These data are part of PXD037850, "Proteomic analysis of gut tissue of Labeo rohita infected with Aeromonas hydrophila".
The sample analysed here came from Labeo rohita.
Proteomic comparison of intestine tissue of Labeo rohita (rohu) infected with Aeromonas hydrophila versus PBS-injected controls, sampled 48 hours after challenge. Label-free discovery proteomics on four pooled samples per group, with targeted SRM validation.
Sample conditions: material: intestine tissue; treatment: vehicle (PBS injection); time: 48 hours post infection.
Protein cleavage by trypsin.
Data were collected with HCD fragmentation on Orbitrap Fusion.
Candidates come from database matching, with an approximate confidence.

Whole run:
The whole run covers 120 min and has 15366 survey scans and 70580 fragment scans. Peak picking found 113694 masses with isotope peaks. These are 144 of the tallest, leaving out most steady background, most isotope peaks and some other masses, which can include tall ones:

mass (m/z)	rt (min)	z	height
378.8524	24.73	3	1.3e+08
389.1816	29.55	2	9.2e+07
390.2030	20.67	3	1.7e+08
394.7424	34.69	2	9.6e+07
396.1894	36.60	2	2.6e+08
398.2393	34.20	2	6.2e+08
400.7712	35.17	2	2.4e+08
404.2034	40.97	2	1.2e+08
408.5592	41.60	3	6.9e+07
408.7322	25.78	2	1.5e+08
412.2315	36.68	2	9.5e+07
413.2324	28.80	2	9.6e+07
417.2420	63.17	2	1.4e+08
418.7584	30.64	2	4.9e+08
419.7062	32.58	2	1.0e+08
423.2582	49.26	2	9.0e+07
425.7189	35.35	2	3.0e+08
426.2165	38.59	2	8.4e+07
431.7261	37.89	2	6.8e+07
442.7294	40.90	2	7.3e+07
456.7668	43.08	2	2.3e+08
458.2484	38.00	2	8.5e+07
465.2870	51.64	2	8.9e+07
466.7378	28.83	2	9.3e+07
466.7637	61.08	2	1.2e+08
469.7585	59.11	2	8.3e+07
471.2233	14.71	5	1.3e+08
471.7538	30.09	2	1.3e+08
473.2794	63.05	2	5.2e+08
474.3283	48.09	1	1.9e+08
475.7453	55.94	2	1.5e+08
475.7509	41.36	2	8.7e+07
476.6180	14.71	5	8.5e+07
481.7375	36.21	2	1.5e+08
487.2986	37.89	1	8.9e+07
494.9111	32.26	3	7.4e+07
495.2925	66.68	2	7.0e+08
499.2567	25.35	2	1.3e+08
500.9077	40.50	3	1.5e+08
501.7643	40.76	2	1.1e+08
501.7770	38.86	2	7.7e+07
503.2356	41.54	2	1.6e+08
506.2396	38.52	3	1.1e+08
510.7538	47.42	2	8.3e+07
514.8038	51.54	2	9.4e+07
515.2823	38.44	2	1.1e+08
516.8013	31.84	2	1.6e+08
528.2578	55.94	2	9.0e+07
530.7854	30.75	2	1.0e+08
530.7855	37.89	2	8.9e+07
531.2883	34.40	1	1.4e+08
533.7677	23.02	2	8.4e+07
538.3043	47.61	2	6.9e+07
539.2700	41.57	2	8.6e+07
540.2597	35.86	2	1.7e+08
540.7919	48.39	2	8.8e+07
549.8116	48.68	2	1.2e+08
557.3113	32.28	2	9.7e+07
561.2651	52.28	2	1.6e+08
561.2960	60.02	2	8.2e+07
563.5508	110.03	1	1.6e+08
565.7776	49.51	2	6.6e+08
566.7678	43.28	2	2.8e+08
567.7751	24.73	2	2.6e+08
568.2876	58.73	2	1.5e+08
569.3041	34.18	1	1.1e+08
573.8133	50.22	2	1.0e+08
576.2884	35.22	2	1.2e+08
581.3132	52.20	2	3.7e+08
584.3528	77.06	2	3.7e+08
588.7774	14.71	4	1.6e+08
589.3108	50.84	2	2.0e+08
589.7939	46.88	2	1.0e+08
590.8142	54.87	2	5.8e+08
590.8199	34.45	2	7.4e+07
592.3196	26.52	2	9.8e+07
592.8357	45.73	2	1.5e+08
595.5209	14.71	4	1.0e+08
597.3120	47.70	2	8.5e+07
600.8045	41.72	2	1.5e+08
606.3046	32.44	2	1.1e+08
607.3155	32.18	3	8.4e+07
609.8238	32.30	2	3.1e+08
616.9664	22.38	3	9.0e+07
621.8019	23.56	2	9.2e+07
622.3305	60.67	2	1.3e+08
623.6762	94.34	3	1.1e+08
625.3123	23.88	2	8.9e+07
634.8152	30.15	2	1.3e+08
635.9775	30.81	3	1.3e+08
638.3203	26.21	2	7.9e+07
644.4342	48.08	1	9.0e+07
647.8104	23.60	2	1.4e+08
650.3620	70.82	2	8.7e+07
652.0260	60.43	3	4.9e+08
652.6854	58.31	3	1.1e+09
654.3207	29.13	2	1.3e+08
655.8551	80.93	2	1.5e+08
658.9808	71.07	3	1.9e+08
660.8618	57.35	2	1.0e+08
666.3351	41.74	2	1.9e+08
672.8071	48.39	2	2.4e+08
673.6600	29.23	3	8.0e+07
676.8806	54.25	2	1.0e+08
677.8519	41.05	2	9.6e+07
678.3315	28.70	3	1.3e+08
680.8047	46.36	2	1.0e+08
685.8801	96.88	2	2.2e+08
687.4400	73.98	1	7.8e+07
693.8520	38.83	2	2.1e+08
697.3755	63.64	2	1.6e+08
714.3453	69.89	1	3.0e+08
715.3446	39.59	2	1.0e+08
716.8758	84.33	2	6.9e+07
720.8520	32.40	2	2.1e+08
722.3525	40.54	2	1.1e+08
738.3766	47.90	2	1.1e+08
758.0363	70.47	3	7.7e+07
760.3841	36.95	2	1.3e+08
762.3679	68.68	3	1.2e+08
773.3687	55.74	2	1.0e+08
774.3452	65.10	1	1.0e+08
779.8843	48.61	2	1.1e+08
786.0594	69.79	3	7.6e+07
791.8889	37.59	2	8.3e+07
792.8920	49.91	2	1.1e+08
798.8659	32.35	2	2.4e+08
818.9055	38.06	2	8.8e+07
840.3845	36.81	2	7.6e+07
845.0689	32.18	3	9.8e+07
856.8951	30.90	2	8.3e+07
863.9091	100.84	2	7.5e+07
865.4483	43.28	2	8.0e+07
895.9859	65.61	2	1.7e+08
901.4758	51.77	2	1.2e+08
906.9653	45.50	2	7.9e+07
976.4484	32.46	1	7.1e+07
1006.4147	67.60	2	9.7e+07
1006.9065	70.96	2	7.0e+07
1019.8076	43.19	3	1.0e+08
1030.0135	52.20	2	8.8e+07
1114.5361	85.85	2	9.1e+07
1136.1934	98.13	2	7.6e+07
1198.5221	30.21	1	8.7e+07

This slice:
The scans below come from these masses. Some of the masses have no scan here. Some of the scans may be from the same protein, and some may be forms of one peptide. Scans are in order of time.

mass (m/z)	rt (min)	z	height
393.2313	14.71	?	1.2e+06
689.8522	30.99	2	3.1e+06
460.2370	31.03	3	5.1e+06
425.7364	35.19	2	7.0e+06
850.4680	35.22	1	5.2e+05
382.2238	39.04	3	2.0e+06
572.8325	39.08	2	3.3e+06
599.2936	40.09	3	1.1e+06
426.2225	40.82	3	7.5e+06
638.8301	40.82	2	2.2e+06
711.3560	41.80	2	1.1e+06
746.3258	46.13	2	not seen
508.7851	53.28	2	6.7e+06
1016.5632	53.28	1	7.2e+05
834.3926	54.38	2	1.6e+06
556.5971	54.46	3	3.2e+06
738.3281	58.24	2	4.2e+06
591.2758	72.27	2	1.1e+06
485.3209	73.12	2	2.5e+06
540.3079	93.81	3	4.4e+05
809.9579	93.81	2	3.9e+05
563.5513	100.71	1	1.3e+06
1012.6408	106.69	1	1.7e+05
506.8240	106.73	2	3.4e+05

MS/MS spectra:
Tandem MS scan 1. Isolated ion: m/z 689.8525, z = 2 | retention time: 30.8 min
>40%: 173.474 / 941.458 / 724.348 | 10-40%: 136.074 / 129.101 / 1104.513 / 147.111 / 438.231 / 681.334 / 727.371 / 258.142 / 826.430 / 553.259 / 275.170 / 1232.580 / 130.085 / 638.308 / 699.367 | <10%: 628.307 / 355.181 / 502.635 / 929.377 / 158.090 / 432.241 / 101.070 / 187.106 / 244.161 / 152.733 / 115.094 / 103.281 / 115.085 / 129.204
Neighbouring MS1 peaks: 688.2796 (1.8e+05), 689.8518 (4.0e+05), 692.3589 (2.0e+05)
Ions assigned:
Q immonium: 101.070
y1-H2O: 129.101
y1-NH3: 130.085
Y immonium: 136.074
y1: 147.111
internal SV: 187.106
y2-NH3: 258.142
y2: 275.170
b7-H2O(2+): 355.181
y3: 438.231
y4: 553.259
b6: 628.307
p-NH3(2+): 681.334
b7: 727.371
b8: 826.430
b9: 941.458
b10: 1104.513
b11: 1232.580
Putative IDs:
1. RAEPSSVVDYQK (0.99)

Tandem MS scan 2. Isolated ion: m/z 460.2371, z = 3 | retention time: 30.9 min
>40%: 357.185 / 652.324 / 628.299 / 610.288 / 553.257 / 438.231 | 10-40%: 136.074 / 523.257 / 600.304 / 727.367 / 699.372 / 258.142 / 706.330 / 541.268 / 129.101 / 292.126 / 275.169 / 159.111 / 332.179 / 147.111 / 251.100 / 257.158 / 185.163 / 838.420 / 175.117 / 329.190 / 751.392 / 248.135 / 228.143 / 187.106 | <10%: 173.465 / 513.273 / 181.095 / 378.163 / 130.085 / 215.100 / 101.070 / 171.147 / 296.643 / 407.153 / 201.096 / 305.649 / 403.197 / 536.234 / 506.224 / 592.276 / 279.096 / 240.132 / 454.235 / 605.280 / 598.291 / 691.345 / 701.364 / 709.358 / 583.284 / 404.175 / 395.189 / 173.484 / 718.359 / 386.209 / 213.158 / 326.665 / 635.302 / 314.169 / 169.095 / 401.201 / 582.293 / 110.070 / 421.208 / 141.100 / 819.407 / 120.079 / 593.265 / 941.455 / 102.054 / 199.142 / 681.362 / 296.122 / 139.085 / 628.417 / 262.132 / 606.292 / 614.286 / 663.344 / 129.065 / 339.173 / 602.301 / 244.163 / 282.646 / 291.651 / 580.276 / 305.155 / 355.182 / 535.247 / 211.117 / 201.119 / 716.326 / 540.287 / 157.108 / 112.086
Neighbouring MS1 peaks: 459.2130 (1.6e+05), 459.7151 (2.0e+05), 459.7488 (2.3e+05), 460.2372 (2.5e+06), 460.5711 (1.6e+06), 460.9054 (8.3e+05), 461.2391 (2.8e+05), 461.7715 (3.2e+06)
Same neutral mass as scan 1, in a different charge state and at about the same time. The peaks in common include that scan's b6, b7, b9, y1, y2, y3 and y4.
Ions assigned:
Q immonium: 101.070
E immonium: 102.054
R-NH3 immonium: 112.086
y1-H2O: 129.101
y1-NH3: 130.085
Y immonium: 136.074
y1: 147.111
internal SV-CO: 159.111
internal SV-H2O: 169.095
internal VV-CO: 171.147
internal SV: 187.106
internal VV: 199.142
b2-NH3: 211.117
internal VD: 215.100
b2: 228.143
internal DY-CO: 251.100
y2-H2O: 257.158
y2-NH3: 258.142
b5-H2O(2+): 262.132
y2: 275.169
internal DY: 279.096
internal YQ: 292.126
b6-H2O(2+): 305.649
internal VVD: 314.169
y5(2+): 326.665
a3: 329.190
b3-H2O: 339.173
b7-H2O(2+): 355.182
b3: 357.185
internal VDY: 378.163
internal SVVD: 401.201
internal DYQ: 407.153
y3-NH3: 421.208
y3: 438.231
b4: 454.235
a5: 513.273
b5-H2O: 523.257
y4-H2O: 535.247
y4-NH3: 536.234
b5: 541.268
y4: 553.257
a6: 600.304
b6-H2O: 610.288
b6: 628.299
y5-NH3: 635.302
y5: 652.324
a7: 699.372
b7-H2O: 709.358
b7: 727.367
y6: 751.392
y7: 838.420
b9: 941.455
Putative IDs:
1. RAEPSSVVDYQK (0.99)

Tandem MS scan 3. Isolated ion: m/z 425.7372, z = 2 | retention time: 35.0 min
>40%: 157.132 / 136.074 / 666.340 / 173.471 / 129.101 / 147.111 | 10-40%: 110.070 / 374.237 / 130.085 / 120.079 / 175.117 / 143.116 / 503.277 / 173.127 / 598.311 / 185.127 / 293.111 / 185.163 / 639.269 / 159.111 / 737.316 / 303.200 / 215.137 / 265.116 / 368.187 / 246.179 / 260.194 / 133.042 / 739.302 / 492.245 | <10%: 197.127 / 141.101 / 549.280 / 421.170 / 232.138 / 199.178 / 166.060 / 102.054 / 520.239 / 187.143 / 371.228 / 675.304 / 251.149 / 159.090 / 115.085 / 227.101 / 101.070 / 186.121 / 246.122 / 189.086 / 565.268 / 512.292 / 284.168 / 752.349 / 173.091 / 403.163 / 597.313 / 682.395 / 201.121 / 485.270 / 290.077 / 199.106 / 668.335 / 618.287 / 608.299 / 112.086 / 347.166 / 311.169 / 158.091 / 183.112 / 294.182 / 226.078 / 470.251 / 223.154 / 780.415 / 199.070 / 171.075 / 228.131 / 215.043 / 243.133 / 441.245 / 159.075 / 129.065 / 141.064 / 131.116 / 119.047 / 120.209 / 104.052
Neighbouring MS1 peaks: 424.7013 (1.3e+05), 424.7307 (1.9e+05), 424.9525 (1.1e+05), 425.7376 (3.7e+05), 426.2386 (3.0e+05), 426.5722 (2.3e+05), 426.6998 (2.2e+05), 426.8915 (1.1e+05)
Ions assigned:
E immonium: 102.054
y1-H2O: 129.101
y1-NH3: 130.085
Y immonium: 136.074
y1: 147.111
a2: 157.132
b2: 185.127
internal AGV: 228.131
y2: 246.179
y3: 303.200
y4: 374.237
internal YEAG: 421.170
y5-H2O: 485.270
y5: 503.277
y6: 666.340
Putative IDs:
1. ALYEAGVK (0.99)

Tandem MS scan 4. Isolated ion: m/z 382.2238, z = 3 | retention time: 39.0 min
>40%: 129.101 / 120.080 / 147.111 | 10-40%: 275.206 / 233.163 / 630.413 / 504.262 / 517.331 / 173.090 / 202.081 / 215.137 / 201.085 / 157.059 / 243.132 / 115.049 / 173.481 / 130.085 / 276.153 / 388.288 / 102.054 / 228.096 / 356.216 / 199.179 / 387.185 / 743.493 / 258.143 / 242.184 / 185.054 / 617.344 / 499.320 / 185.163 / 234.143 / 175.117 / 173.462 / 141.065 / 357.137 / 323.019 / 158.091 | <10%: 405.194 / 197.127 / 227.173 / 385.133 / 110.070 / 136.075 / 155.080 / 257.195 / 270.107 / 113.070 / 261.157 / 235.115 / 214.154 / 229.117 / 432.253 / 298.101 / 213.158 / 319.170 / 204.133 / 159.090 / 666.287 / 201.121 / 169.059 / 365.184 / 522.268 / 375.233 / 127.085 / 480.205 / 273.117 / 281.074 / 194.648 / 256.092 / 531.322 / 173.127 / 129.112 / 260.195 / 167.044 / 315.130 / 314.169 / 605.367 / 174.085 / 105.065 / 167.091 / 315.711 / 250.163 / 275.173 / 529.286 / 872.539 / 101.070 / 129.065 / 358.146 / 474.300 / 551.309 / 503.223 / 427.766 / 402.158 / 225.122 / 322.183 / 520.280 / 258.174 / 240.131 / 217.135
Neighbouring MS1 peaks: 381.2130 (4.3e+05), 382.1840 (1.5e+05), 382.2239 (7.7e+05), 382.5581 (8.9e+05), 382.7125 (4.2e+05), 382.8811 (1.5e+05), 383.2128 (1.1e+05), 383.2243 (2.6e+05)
Ions assigned:
E immonium: 102.054
y1-H2O: 129.101
y1-NH3: 130.085
y1: 147.111
a2: 174.085
b2-NH3: 185.054
y3(2+): 194.648
b2: 202.081
y4-H2O(2+): 250.163
b3-NH3: 256.092
y2-H2O: 257.195
b3: 273.117
y2: 275.206
internal AEL: 314.169
internal NAE: 315.130
y5(2+): 315.711
internal ELL: 356.216
b4-NH3: 385.133
y3: 388.288
b4: 402.158
y7-H2O(2+): 427.766
y4-H2O: 499.320
y4: 517.331
y5: 630.413
y6: 743.493
y7: 872.539
Putative IDs:
1. SNAELLEIKK (0.99)

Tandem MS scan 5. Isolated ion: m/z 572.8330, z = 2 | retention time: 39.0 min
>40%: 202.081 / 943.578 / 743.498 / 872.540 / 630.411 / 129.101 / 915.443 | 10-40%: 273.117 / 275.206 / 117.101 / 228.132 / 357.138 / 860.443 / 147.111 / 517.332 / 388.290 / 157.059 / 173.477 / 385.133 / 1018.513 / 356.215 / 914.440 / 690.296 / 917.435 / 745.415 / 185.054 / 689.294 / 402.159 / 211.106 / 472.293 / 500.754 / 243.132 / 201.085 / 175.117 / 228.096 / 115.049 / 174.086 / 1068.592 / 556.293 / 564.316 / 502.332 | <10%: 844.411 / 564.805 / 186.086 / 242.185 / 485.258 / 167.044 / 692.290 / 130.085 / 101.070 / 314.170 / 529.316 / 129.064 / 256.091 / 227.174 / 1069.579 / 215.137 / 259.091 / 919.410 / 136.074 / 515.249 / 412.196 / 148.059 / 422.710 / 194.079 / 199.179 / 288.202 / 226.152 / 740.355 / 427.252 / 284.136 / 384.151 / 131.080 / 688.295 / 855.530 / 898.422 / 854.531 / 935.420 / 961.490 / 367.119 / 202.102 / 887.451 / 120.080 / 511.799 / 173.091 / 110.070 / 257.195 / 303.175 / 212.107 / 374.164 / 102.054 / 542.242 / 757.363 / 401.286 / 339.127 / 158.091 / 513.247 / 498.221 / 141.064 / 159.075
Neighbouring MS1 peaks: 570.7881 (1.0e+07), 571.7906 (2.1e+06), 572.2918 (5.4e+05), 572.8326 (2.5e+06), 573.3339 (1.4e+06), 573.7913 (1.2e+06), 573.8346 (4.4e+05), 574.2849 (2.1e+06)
Same neutral mass as scan 4, at another charge and at about the same time. Recurring here: that scan's b4, y1, y2, y3, y4, y5, y6 and y7.
Ions assigned:
E immonium: 102.054
y1-H2O: 129.101
y1-NH3: 130.085
y1: 147.111
internal NA-CO: 158.091
internal AE-CO: 173.091
a2: 174.086
b2-NH3: 185.054
internal NA: 186.086
internal LL-CO: 199.179
internal AE: 201.085
b2: 202.081
internal EL-CO: 215.137
internal LL: 227.174
internal IK: 242.185
internal EL: 243.132
b3-NH3: 256.091
y2-H2O: 257.195
b3: 273.117
y2: 275.206
internal AEL: 314.170
internal ELL: 356.215
a4: 374.164
b4-H2O: 384.151
b4-NH3: 385.133
y3: 388.290
b4: 402.159
internal AELL: 427.252
y8(2+): 472.293
internal ELLE: 485.258
b5-NH3: 498.221
b5: 515.249
y4: 517.332
y9(2+): 529.316
p-NH3(2+): 564.316
y5: 630.411
y6: 743.498
b7: 757.363
y7-H2O: 854.531
y7-H2O M+1: 855.530
y7: 872.540
y8: 943.578
Putative IDs:
1. SNAELLEIKK (0.99)

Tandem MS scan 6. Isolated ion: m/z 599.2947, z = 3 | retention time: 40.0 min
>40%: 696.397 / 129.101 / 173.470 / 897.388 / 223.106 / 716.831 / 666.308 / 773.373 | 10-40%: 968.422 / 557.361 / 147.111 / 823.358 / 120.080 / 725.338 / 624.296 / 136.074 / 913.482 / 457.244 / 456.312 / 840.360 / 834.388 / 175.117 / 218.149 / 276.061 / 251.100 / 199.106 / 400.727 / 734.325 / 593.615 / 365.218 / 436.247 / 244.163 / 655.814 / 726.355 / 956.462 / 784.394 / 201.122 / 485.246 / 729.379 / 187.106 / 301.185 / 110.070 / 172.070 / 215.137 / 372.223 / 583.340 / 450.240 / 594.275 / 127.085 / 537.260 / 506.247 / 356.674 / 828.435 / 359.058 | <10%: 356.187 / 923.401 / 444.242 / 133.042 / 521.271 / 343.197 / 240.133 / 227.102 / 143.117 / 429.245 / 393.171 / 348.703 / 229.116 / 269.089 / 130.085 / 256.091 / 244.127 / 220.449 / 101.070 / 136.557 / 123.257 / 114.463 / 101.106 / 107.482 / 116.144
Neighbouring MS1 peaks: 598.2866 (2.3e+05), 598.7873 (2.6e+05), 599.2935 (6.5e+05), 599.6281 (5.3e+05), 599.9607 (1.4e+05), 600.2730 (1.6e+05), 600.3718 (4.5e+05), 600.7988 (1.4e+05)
Ions assigned:
a1: 101.106
F immonium: 120.080
y1-H2O: 129.101
y1-NH3: 130.085
y1: 147.111
y2-NH3: 201.122
y2: 218.149
b2-NH3: 227.102
b2: 244.127
internal KDV: 343.197
b6-H2O(2+): 356.187
b6-NH3(2+): 356.674
y3: 365.218
b8(2+): 450.240
y5: 537.260
p-NH3(3+): 593.615
y6: 624.296
y13(2+): 655.814
y7: 725.338
b6: 729.379
y8-NH3: 823.358
b7: 828.435
y16(2+): 834.388
y8: 840.360
y9: 897.388
y10: 968.422
Putative IDs:
1. KDLEKDVAGDTSGDFAK (0.99)

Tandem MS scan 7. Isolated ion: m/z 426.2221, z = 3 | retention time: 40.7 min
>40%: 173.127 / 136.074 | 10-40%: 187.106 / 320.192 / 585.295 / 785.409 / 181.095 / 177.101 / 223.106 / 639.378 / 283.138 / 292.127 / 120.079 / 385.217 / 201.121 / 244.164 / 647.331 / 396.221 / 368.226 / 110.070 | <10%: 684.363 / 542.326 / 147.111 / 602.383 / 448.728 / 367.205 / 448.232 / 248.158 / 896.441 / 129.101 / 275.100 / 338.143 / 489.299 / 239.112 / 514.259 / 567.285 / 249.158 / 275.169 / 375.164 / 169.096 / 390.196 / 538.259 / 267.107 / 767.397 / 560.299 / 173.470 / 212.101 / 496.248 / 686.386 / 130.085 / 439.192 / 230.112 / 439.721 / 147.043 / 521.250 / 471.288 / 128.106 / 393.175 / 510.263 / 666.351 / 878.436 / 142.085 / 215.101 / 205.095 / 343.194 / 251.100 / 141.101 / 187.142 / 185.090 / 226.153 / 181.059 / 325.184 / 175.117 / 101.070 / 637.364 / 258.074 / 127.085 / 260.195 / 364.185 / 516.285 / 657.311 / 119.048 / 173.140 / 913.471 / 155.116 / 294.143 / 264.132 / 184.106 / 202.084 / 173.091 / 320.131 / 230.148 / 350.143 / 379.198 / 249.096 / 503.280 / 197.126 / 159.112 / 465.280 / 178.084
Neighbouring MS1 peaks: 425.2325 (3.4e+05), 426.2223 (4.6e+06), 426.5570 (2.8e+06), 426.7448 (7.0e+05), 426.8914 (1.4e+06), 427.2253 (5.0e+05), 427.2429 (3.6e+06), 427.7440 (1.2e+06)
Ions assigned:
Q immonium: 101.070
H immonium: 110.070
y1-H2O: 129.101
y1-NH3: 130.085
Y immonium: 136.074
y1: 147.111
a2: 173.127
y3-H2O(2+): 184.106
b2: 201.121
internal QT-H2O: 212.101
internal QT: 230.112
y2-H2O: 230.148
internal HT: 239.112
y2: 248.158
internal EH-H2O: 249.096
internal YQ-CO: 264.132
internal EH: 267.107
internal YQ: 292.127
internal AEH-H2O: 320.131
internal AEH: 338.143
b3: 364.185
y3-H2O: 367.205
internal YQT-H2O: 375.164
y3: 385.217
internal YQT: 393.175
internal AEHT: 439.192
y8-H2O(2+): 448.232
y8-NH3(2+): 448.728
y4-H2O: 496.248
y4: 514.259
y5-H2O: 567.285
y5: 585.295
y6-H2O: 666.351
y6: 684.363
y7-H2O: 767.397
y7: 785.409
y8-NH3: 896.441
y8: 913.471
Putative IDs:
1. SLYQTVAEHTK (0.99)

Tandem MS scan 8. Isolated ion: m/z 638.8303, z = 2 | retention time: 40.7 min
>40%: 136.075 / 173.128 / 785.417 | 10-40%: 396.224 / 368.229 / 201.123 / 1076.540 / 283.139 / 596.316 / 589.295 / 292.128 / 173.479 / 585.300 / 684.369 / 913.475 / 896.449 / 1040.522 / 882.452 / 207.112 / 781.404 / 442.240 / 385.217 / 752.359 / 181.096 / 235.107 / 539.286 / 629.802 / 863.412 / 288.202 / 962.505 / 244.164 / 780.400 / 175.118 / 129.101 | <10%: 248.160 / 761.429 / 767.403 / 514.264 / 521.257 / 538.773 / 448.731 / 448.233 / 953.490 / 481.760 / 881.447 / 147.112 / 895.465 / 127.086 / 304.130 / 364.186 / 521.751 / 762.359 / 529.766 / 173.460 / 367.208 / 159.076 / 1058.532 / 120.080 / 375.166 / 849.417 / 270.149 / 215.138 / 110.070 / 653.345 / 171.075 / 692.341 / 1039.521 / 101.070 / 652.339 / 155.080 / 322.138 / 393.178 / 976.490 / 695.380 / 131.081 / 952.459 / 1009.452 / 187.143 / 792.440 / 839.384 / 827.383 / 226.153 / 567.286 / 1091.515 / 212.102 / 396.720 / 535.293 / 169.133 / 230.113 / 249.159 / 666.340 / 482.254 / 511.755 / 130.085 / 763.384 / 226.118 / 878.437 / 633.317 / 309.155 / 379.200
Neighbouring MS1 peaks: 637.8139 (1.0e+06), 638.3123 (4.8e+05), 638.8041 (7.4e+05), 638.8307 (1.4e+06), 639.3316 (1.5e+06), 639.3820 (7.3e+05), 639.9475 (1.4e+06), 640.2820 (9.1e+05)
The same neutral mass as scan 7, at another charge and at about the same time. Recurring here: that scan's y1, y2, y3, y4, y5, y6, y7 and y8.
Ions assigned:
Q immonium: 101.070
H immonium: 110.070
y1-H2O: 129.101
y1-NH3: 130.085
Y immonium: 136.075
y1: 147.112
a2: 173.128
b2: 201.123
internal QT-H2O: 212.102
internal QT: 230.113
y2: 248.160
internal YQ: 292.128
b3: 364.186
y3-H2O: 367.208
internal YQT-H2O: 375.166
y3: 385.217
internal YQT: 393.178
y8-H2O(2+): 448.233
y8-NH3(2+): 448.731
y4: 514.264
y9-H2O(2+): 529.766
y9(2+): 538.773
y5-H2O: 567.286
y5: 585.300
y6: 684.369
y7-H2O: 767.403
y7: 785.417
y8-H2O: 895.465
y8-NH3: 896.449
y8: 913.475
y9-H2O: 1058.532
y9: 1076.540
Putative IDs:
1. SLYQTVAEHTK (0.99)

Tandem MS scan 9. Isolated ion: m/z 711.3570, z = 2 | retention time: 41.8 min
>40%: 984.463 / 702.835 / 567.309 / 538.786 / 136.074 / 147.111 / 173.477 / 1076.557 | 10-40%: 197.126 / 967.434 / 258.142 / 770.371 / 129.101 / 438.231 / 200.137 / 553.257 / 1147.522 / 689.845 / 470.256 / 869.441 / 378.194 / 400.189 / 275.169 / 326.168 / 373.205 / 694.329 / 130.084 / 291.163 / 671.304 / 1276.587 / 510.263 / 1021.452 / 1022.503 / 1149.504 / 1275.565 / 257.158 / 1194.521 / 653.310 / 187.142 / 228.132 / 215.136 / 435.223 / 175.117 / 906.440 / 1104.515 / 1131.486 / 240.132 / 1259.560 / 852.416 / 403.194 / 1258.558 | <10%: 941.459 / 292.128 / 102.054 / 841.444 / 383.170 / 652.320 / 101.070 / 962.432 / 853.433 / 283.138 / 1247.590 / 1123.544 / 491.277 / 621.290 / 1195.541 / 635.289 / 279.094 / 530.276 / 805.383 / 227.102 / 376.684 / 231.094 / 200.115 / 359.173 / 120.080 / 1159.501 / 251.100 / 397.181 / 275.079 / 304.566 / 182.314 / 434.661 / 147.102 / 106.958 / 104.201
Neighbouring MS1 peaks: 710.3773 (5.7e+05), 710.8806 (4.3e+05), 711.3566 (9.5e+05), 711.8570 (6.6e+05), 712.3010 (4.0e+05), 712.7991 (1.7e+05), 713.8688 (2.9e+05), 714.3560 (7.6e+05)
Compared with scan 1, the neutral mass is about 43.01 Da heavier. Shared peaks include scan 1's y1, y2, y3 and y4. Moved by the same mass: that scan's b6 to 671.304, b7 to 770.371, b8 to 869.441, b9 to 984.463, b10 to 1147.522.
Ions assigned:
Q immonium: 101.070
E immonium: 102.054
y1-H2O: 129.101
y1-NH3: 130.084
Y immonium: 136.074
y1: 147.111
b1: 200.115
internal EP: 227.102
internal DY-CO: 251.100
y2-H2O: 257.158
y2-NH3: 258.142
y2: 275.169
internal DY: 279.094
internal YQ: 292.128
internal SSVV: 373.205
b7-H2O(2+): 376.684
b3: 400.189
b8(2+): 435.223
y3: 438.231
internal PSSVV: 470.256
y4: 553.257
y5: 652.320
b6: 671.304
p-NH3(2+): 702.835
b7: 770.371
a8: 841.444
b8-NH3: 852.416
b8: 869.441
b9-NH3: 967.434
b9: 984.463
y9: 1022.503
b10: 1147.522
b11-NH3: 1258.558
b11-NH3 M+1: 1259.560
Putative IDs:
1. (carb)-RAEPSSVVDYQK (0.70)

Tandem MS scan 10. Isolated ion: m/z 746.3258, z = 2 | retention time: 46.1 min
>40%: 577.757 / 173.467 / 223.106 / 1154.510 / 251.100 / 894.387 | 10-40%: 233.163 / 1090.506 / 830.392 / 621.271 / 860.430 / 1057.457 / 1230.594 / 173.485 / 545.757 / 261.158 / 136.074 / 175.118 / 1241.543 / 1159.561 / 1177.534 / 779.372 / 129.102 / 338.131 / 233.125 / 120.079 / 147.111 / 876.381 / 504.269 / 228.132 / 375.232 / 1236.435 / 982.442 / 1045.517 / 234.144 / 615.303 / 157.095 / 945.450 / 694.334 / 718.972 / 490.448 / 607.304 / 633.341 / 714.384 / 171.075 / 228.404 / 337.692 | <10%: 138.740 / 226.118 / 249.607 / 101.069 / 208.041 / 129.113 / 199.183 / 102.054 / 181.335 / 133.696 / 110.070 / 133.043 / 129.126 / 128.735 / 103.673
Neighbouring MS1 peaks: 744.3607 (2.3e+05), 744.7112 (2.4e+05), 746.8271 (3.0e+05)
Ions assigned:
Q immonium: 101.069
E immonium: 102.054
R immonium: 129.113
Y immonium: 136.074
y1: 175.118
a2: 223.106
b2: 251.100
b3: 338.131
y3: 375.232
y4: 504.269
y9-CH4SO(2+): 545.757
y9(2+): 577.757
y5-NH3: 615.303
y10(2+): 621.271
y6: 779.372
y7-CH4SO: 830.392
y7-H2O: 876.381
y7: 894.387
y8: 1057.457
y9-CH4SO: 1090.506
y9: 1154.510
y10-CH4SO: 1177.534
y10: 1241.543
Putative IDs:
1. SYSPYDM(ox)QESIR (0.99)

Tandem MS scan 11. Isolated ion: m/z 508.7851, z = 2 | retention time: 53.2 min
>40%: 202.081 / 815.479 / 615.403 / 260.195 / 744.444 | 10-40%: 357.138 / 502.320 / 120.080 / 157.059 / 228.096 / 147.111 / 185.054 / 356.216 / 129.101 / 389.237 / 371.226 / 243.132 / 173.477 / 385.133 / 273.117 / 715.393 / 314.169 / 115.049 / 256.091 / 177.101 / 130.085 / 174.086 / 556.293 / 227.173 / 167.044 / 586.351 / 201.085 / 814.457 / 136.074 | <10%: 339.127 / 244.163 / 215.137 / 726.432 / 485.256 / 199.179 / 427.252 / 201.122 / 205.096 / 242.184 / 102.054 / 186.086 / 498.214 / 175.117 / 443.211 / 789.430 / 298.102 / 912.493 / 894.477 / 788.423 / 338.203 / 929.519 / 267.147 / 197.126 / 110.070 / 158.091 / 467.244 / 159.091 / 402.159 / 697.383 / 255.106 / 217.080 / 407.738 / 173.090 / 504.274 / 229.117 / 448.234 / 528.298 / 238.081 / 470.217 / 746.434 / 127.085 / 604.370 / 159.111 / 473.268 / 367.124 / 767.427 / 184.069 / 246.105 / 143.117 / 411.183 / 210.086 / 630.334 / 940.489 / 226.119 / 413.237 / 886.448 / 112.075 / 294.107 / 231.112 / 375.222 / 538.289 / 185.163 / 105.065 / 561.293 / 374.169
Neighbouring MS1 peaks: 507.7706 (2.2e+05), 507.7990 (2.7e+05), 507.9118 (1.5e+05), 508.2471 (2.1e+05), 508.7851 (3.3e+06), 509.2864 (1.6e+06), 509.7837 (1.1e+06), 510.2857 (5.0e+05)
Relative to scan 4, the neutral mass is about 128.09 Da lighter. The peaks in common include scan 4's b2, b3, b4 and y1. Moved by the same mass: scan 4's y3 to 260.195 (y2 here), y4 to 389.237 (y3 here), y5 to 502.320 (y4 here), y6 to 615.403 (y5 here), y7 to 744.444 (y6 here).
Ions assigned:
E immonium: 102.054
y1-H2O: 129.101
y1-NH3: 130.085
y1: 147.111
internal NA-CO: 158.091
internal AE-CO: 173.090
a2: 174.086
b2-H2O: 184.069
b2-NH3: 185.054
internal NA: 186.086
internal LL-CO: 199.179
internal AE: 201.085
b2: 202.081
internal EL-CO: 215.137
internal LL: 227.173
y2-H2O: 242.184
internal EL: 243.132
b3-H2O: 255.106
b3-NH3: 256.091
y2: 260.195
b3: 273.117
internal AEL: 314.169
internal ELL-H2O: 338.203
internal ELL: 356.216
y3-H2O: 371.226
b4-NH3: 385.133
y3: 389.237
b4: 402.159
internal AELL: 427.252
internal ELLE: 485.256
b5-NH3: 498.214
y4: 502.320
y5: 615.403
y6-H2O: 726.432
y6: 744.444
y7: 815.479
y8-NH3: 912.493
y8: 929.519
Putative IDs:
1. SNAELLEIK (0.99)
Looks chimeric with: GFVEIQTPK, charge 2, m/z 509.78; its peaks: b2 205.096, y2 244.163, y4 473.268, y5 586.351, y6 715.393, y7 814.457

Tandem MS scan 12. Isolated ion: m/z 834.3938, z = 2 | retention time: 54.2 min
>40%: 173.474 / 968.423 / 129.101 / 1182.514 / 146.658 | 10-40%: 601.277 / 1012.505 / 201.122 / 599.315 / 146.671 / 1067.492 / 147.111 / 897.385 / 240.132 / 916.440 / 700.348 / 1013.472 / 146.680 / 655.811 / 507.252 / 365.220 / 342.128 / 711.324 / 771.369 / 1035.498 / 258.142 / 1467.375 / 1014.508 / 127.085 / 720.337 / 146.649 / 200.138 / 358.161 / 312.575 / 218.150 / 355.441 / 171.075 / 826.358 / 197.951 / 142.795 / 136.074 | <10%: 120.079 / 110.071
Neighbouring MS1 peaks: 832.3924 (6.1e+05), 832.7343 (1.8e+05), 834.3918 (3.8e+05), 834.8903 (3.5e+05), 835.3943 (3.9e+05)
Against scan 6, this peptide measures about 128.09 Da lighter. The peaks in common include that scan's y1, y2, y3, y9, y10 and y13(2+). Shifted by that mass: that scan's b6 to 601.277 (b5 here), b7 to 700.348 (b6 here).
Ions assigned:
F immonium: 120.079
y1-H2O: 129.101
y1: 147.111
y2-H2O: 200.138
a2: 201.122
y2: 218.150
b3: 358.161
y3: 365.220
b5: 601.277
y13(2+): 655.811
b6: 700.348
y14-H2O(2+): 711.324
y14(2+): 720.337
b7: 771.369
y9: 897.385
y10: 968.423
y11: 1067.492
y12: 1182.514
Putative IDs:
1. DLEKDVAGDTSGDFAK (0.99)

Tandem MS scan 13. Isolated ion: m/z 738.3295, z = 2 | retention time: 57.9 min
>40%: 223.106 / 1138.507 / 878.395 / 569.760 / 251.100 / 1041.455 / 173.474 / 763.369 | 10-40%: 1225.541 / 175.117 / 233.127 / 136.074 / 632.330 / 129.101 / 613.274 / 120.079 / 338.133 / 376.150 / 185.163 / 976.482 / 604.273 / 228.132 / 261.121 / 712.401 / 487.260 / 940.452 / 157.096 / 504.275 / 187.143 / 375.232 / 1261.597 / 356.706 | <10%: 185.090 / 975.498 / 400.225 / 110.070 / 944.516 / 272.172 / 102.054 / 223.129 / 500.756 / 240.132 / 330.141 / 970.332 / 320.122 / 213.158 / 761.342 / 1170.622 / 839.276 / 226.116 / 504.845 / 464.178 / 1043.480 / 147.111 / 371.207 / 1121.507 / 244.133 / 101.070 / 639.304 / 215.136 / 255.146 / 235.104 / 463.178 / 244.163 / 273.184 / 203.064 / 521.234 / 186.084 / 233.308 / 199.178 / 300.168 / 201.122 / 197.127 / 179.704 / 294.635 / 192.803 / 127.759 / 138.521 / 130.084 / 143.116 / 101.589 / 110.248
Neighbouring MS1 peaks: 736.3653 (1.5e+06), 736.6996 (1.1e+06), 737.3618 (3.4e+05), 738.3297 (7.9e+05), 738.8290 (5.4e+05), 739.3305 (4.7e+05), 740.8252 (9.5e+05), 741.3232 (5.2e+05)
Against scan 10, the neutral mass is about 15.99 Da lighter. Shared peaks include scan 10's b2, b3, y1, y3 and y4. Moved by the same mass, divided by the ion's charge: scan 10's y6 to 763.369, y7 to 878.395, y8 to 1041.455, y9 to 1138.507, y9(2+) to 569.760.
Ions assigned:
Q immonium: 101.070
E immonium: 102.054
Y immonium: 136.074
internal SP-CO: 157.096
y1: 175.117
internal SP: 185.090
internal SI: 201.122
a2: 223.106
internal PY-CO: 233.127
b2: 251.100
internal PY: 261.121
b3-H2O: 320.122
b3: 338.133
y3: 375.232
internal PYD: 376.150
internal SPYD: 463.178
y4: 504.275
y8(2+): 521.234
y9(2+): 569.760
y10-H2O(2+): 604.273
y10(2+): 613.274
y5: 632.330
y6: 763.369
y7: 878.395
y8: 1041.455
y9: 1138.507
y10: 1225.541
Putative IDs:
1. SYSPYDMQESIR (0.99)

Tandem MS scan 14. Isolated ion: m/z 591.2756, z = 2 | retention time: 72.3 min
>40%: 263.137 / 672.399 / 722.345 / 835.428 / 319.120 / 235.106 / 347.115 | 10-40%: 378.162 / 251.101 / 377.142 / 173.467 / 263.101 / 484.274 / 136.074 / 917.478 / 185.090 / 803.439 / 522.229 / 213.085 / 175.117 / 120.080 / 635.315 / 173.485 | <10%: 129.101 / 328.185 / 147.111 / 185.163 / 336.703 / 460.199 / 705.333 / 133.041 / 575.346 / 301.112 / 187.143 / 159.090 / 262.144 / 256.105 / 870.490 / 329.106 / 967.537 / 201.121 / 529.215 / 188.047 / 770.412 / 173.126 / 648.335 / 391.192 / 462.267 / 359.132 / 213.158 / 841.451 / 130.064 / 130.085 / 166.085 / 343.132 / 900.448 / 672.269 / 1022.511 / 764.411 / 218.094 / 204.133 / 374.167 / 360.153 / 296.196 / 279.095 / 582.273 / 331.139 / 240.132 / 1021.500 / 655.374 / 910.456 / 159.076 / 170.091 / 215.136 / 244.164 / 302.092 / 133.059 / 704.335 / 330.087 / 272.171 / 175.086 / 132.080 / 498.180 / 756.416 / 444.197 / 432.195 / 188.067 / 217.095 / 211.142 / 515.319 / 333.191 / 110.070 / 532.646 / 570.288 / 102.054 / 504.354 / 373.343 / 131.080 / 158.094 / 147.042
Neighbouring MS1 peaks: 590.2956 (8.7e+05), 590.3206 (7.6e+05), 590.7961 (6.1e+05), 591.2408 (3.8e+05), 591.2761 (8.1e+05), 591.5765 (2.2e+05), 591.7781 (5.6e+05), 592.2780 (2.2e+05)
Ions assigned:
E immonium: 102.054
a1: 133.041
y1-NH3: 158.094
W immonium: 159.090
y1: 175.117
a2: 319.120
b2-H2O: 329.106
b2: 347.115
y3-NH3: 374.167
y3: 391.192
b3: 460.199
y4: 522.229
b4-H2O: 529.215
p-H2O(2+): 582.273
y5: 635.315
y6-H2O: 704.335
y6: 722.345
y7: 835.428
y8: 1021.500
y8 M+1: 1022.511
Putative IDs:
1. C(cam)WISIMSER (0.99)

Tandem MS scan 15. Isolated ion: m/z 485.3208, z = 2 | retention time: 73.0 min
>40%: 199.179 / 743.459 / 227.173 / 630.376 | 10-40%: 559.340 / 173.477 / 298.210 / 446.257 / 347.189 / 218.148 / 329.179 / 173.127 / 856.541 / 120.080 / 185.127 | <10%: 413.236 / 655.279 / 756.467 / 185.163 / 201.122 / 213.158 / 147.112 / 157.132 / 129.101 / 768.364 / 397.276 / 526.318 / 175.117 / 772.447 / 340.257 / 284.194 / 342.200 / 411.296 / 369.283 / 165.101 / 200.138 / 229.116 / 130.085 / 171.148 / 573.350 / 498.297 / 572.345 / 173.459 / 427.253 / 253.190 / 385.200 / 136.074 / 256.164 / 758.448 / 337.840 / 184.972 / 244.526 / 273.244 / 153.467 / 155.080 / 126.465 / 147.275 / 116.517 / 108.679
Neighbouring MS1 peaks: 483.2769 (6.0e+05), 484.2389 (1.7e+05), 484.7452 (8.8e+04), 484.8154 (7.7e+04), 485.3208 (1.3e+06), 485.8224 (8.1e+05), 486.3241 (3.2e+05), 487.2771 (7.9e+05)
Ions assigned:
y1-H2O: 129.101
y1-NH3: 130.085
y1: 147.112
internal LA-CO: 157.132
internal LA: 185.127
internal LV-CO: 185.163
a2: 199.179
y2-H2O: 200.138
y2-NH3: 201.122
internal LV: 213.158
y2: 218.148
b2: 227.173
internal VE: 229.116
internal ALV: 284.194
internal LLA: 298.210
y3-H2O: 329.179
b3: 340.257
internal LVE: 342.200
y3: 347.189
internal LALV: 397.276
b4: 411.296
internal ALVE: 413.236
y4: 446.257
y5: 559.340
y6: 630.376
y7: 743.459
y8: 856.541
Putative IDs:
1. LLLALVEAK (0.99)

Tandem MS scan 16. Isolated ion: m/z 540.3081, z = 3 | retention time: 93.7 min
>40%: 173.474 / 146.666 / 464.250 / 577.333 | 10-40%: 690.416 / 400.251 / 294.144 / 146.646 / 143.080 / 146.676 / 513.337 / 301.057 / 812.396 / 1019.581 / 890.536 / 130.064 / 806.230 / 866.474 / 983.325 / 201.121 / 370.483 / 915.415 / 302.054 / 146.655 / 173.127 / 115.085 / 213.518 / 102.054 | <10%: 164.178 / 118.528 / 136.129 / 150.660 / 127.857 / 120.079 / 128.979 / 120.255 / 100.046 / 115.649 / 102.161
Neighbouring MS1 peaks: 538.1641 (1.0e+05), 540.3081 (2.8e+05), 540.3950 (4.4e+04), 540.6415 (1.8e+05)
Ions assigned:
E immonium: 102.054
a2: 115.085
b2: 143.080
y2: 294.144
y4-CH4SO: 400.251
y4: 464.250
y5-CH4SO: 513.337
y5: 577.333
y6: 690.416
y8: 890.536
y9: 1019.581
Putative IDs:
1. AALSGSLETVILGLM(ox)K (0.90)

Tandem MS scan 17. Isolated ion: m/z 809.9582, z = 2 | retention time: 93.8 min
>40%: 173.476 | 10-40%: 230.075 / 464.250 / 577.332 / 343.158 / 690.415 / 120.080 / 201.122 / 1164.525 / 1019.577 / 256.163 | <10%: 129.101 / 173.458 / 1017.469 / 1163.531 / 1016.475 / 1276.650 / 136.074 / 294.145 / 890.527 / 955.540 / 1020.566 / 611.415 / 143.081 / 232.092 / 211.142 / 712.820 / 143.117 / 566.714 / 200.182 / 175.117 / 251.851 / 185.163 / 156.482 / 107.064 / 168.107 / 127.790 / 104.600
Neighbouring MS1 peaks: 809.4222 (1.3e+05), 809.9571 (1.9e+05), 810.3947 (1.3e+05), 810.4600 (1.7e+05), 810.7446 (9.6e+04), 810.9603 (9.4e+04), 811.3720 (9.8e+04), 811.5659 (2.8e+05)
Same neutral mass as scan 16, in a different charge state and at about the same time. The peaks in common include that scan's b2, y2, y4, y5, y6, y8 and y9.
Ions assigned:
y1-H2O: 129.101
b2: 143.081
internal SGS: 232.092
b3: 256.163
y2: 294.145
y4: 464.250
y5: 577.332
y6: 690.415
y8: 890.527
y9: 1019.577
Putative IDs:
1. AALSGSLETVILGLM(ox)K (0.99)

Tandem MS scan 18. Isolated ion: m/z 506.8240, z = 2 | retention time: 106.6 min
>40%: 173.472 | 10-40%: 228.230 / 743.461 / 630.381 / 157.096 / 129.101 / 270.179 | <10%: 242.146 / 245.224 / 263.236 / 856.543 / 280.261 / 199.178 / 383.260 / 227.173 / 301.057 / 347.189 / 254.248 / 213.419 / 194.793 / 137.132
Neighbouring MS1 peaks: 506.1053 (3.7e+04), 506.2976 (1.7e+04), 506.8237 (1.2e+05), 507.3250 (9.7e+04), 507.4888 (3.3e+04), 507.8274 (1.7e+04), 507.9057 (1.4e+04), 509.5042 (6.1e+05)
Relative to scan 15, this peptide measures about 43.01 Da heavier. The peaks in common include that scan's y3, y6, y7 and y8. Moved by the same mass: scan 15's b2 to 270.179, b3 to 383.260.
Ions assigned:
a1: 129.101
b1: 157.096
b2: 270.179
y3: 347.189
b3: 383.260
y6: 630.381
y7: 743.461
y8: 856.543
Putative IDs:
1. (carb)-LLLALVEAK (0.85)

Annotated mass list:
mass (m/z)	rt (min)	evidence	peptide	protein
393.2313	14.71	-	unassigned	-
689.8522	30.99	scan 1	RAEPSSVVDYQK	Annexin (A0ABQ8LD50)
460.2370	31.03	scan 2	RAEPSSVVDYQK	Annexin (A0ABQ8LD50)
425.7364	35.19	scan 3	ALYEAGVK	Annexin (A0ABQ8LD50)
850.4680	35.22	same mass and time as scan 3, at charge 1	ALYEAGVK	Annexin (A0ABQ8LD50)
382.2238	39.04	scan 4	SNAELLEIKK	Annexin (A0ABQ8LD50)
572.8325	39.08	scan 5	SNAELLEIKK	Annexin (A0ABQ8LD50)
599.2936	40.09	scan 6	KDLEKDVAGDTSGDFAK	Annexin (A0ABQ8LD50)
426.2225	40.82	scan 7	SLYQTVAEHTK	Annexin (A0ABQ8LD50)
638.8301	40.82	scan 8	SLYQTVAEHTK	Annexin (A0ABQ8LD50)
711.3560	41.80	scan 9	(carb)-RAEPSSVVDYQK (uncertain)	Annexin (A0ABQ8LD50), if the peptide is right
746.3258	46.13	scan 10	SYSPYDM(ox)QESIR	Annexin (A0ABQ8LD50)
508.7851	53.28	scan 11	SNAELLEIK	Annexin (A0ABQ8LD50)
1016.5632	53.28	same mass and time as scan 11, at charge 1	SNAELLEIK	Annexin (A0ABQ8LD50)
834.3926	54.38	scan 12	DLEKDVAGDTSGDFAK	Annexin (A0ABQ8LD50)
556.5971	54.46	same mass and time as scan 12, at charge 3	DLEKDVAGDTSGDFAK	Annexin (A0ABQ8LD50)
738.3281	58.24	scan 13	SYSPYDMQESIR	Annexin (A0ABQ8LD50)
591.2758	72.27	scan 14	C(cam)WISIMSER	Annexin (A0ABQ8LD50)
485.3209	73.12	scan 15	LLLALVEAK	Annexin (A0ABQ8LD50)
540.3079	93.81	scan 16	AALSGSLETVILGLM(ox)K	Annexin (A0ABQ8LD50)
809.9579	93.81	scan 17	AALSGSLETVILGLM(ox)K	Annexin (A0ABQ8LD50)
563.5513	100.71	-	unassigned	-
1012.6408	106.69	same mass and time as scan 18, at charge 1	(carb)-LLLALVEAK	Annexin (A0ABQ8LD50)
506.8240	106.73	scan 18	(carb)-LLLALVEAK	Annexin (A0ABQ8LD50)

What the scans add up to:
- Scans 1, 2, 3, 4, 5, 6, 7, 8, 10, 11, 12, 13, 14, 15, 16, 17 and 18: 11 peptides of Annexin (H4Q32_018301, A0ABQ8LD50). These scans cover residues 87-102, 134-143, 151-188, 195-202, 210-218, 232-243 and 312-322 of its 337 residues. Scan 9 may belong here too.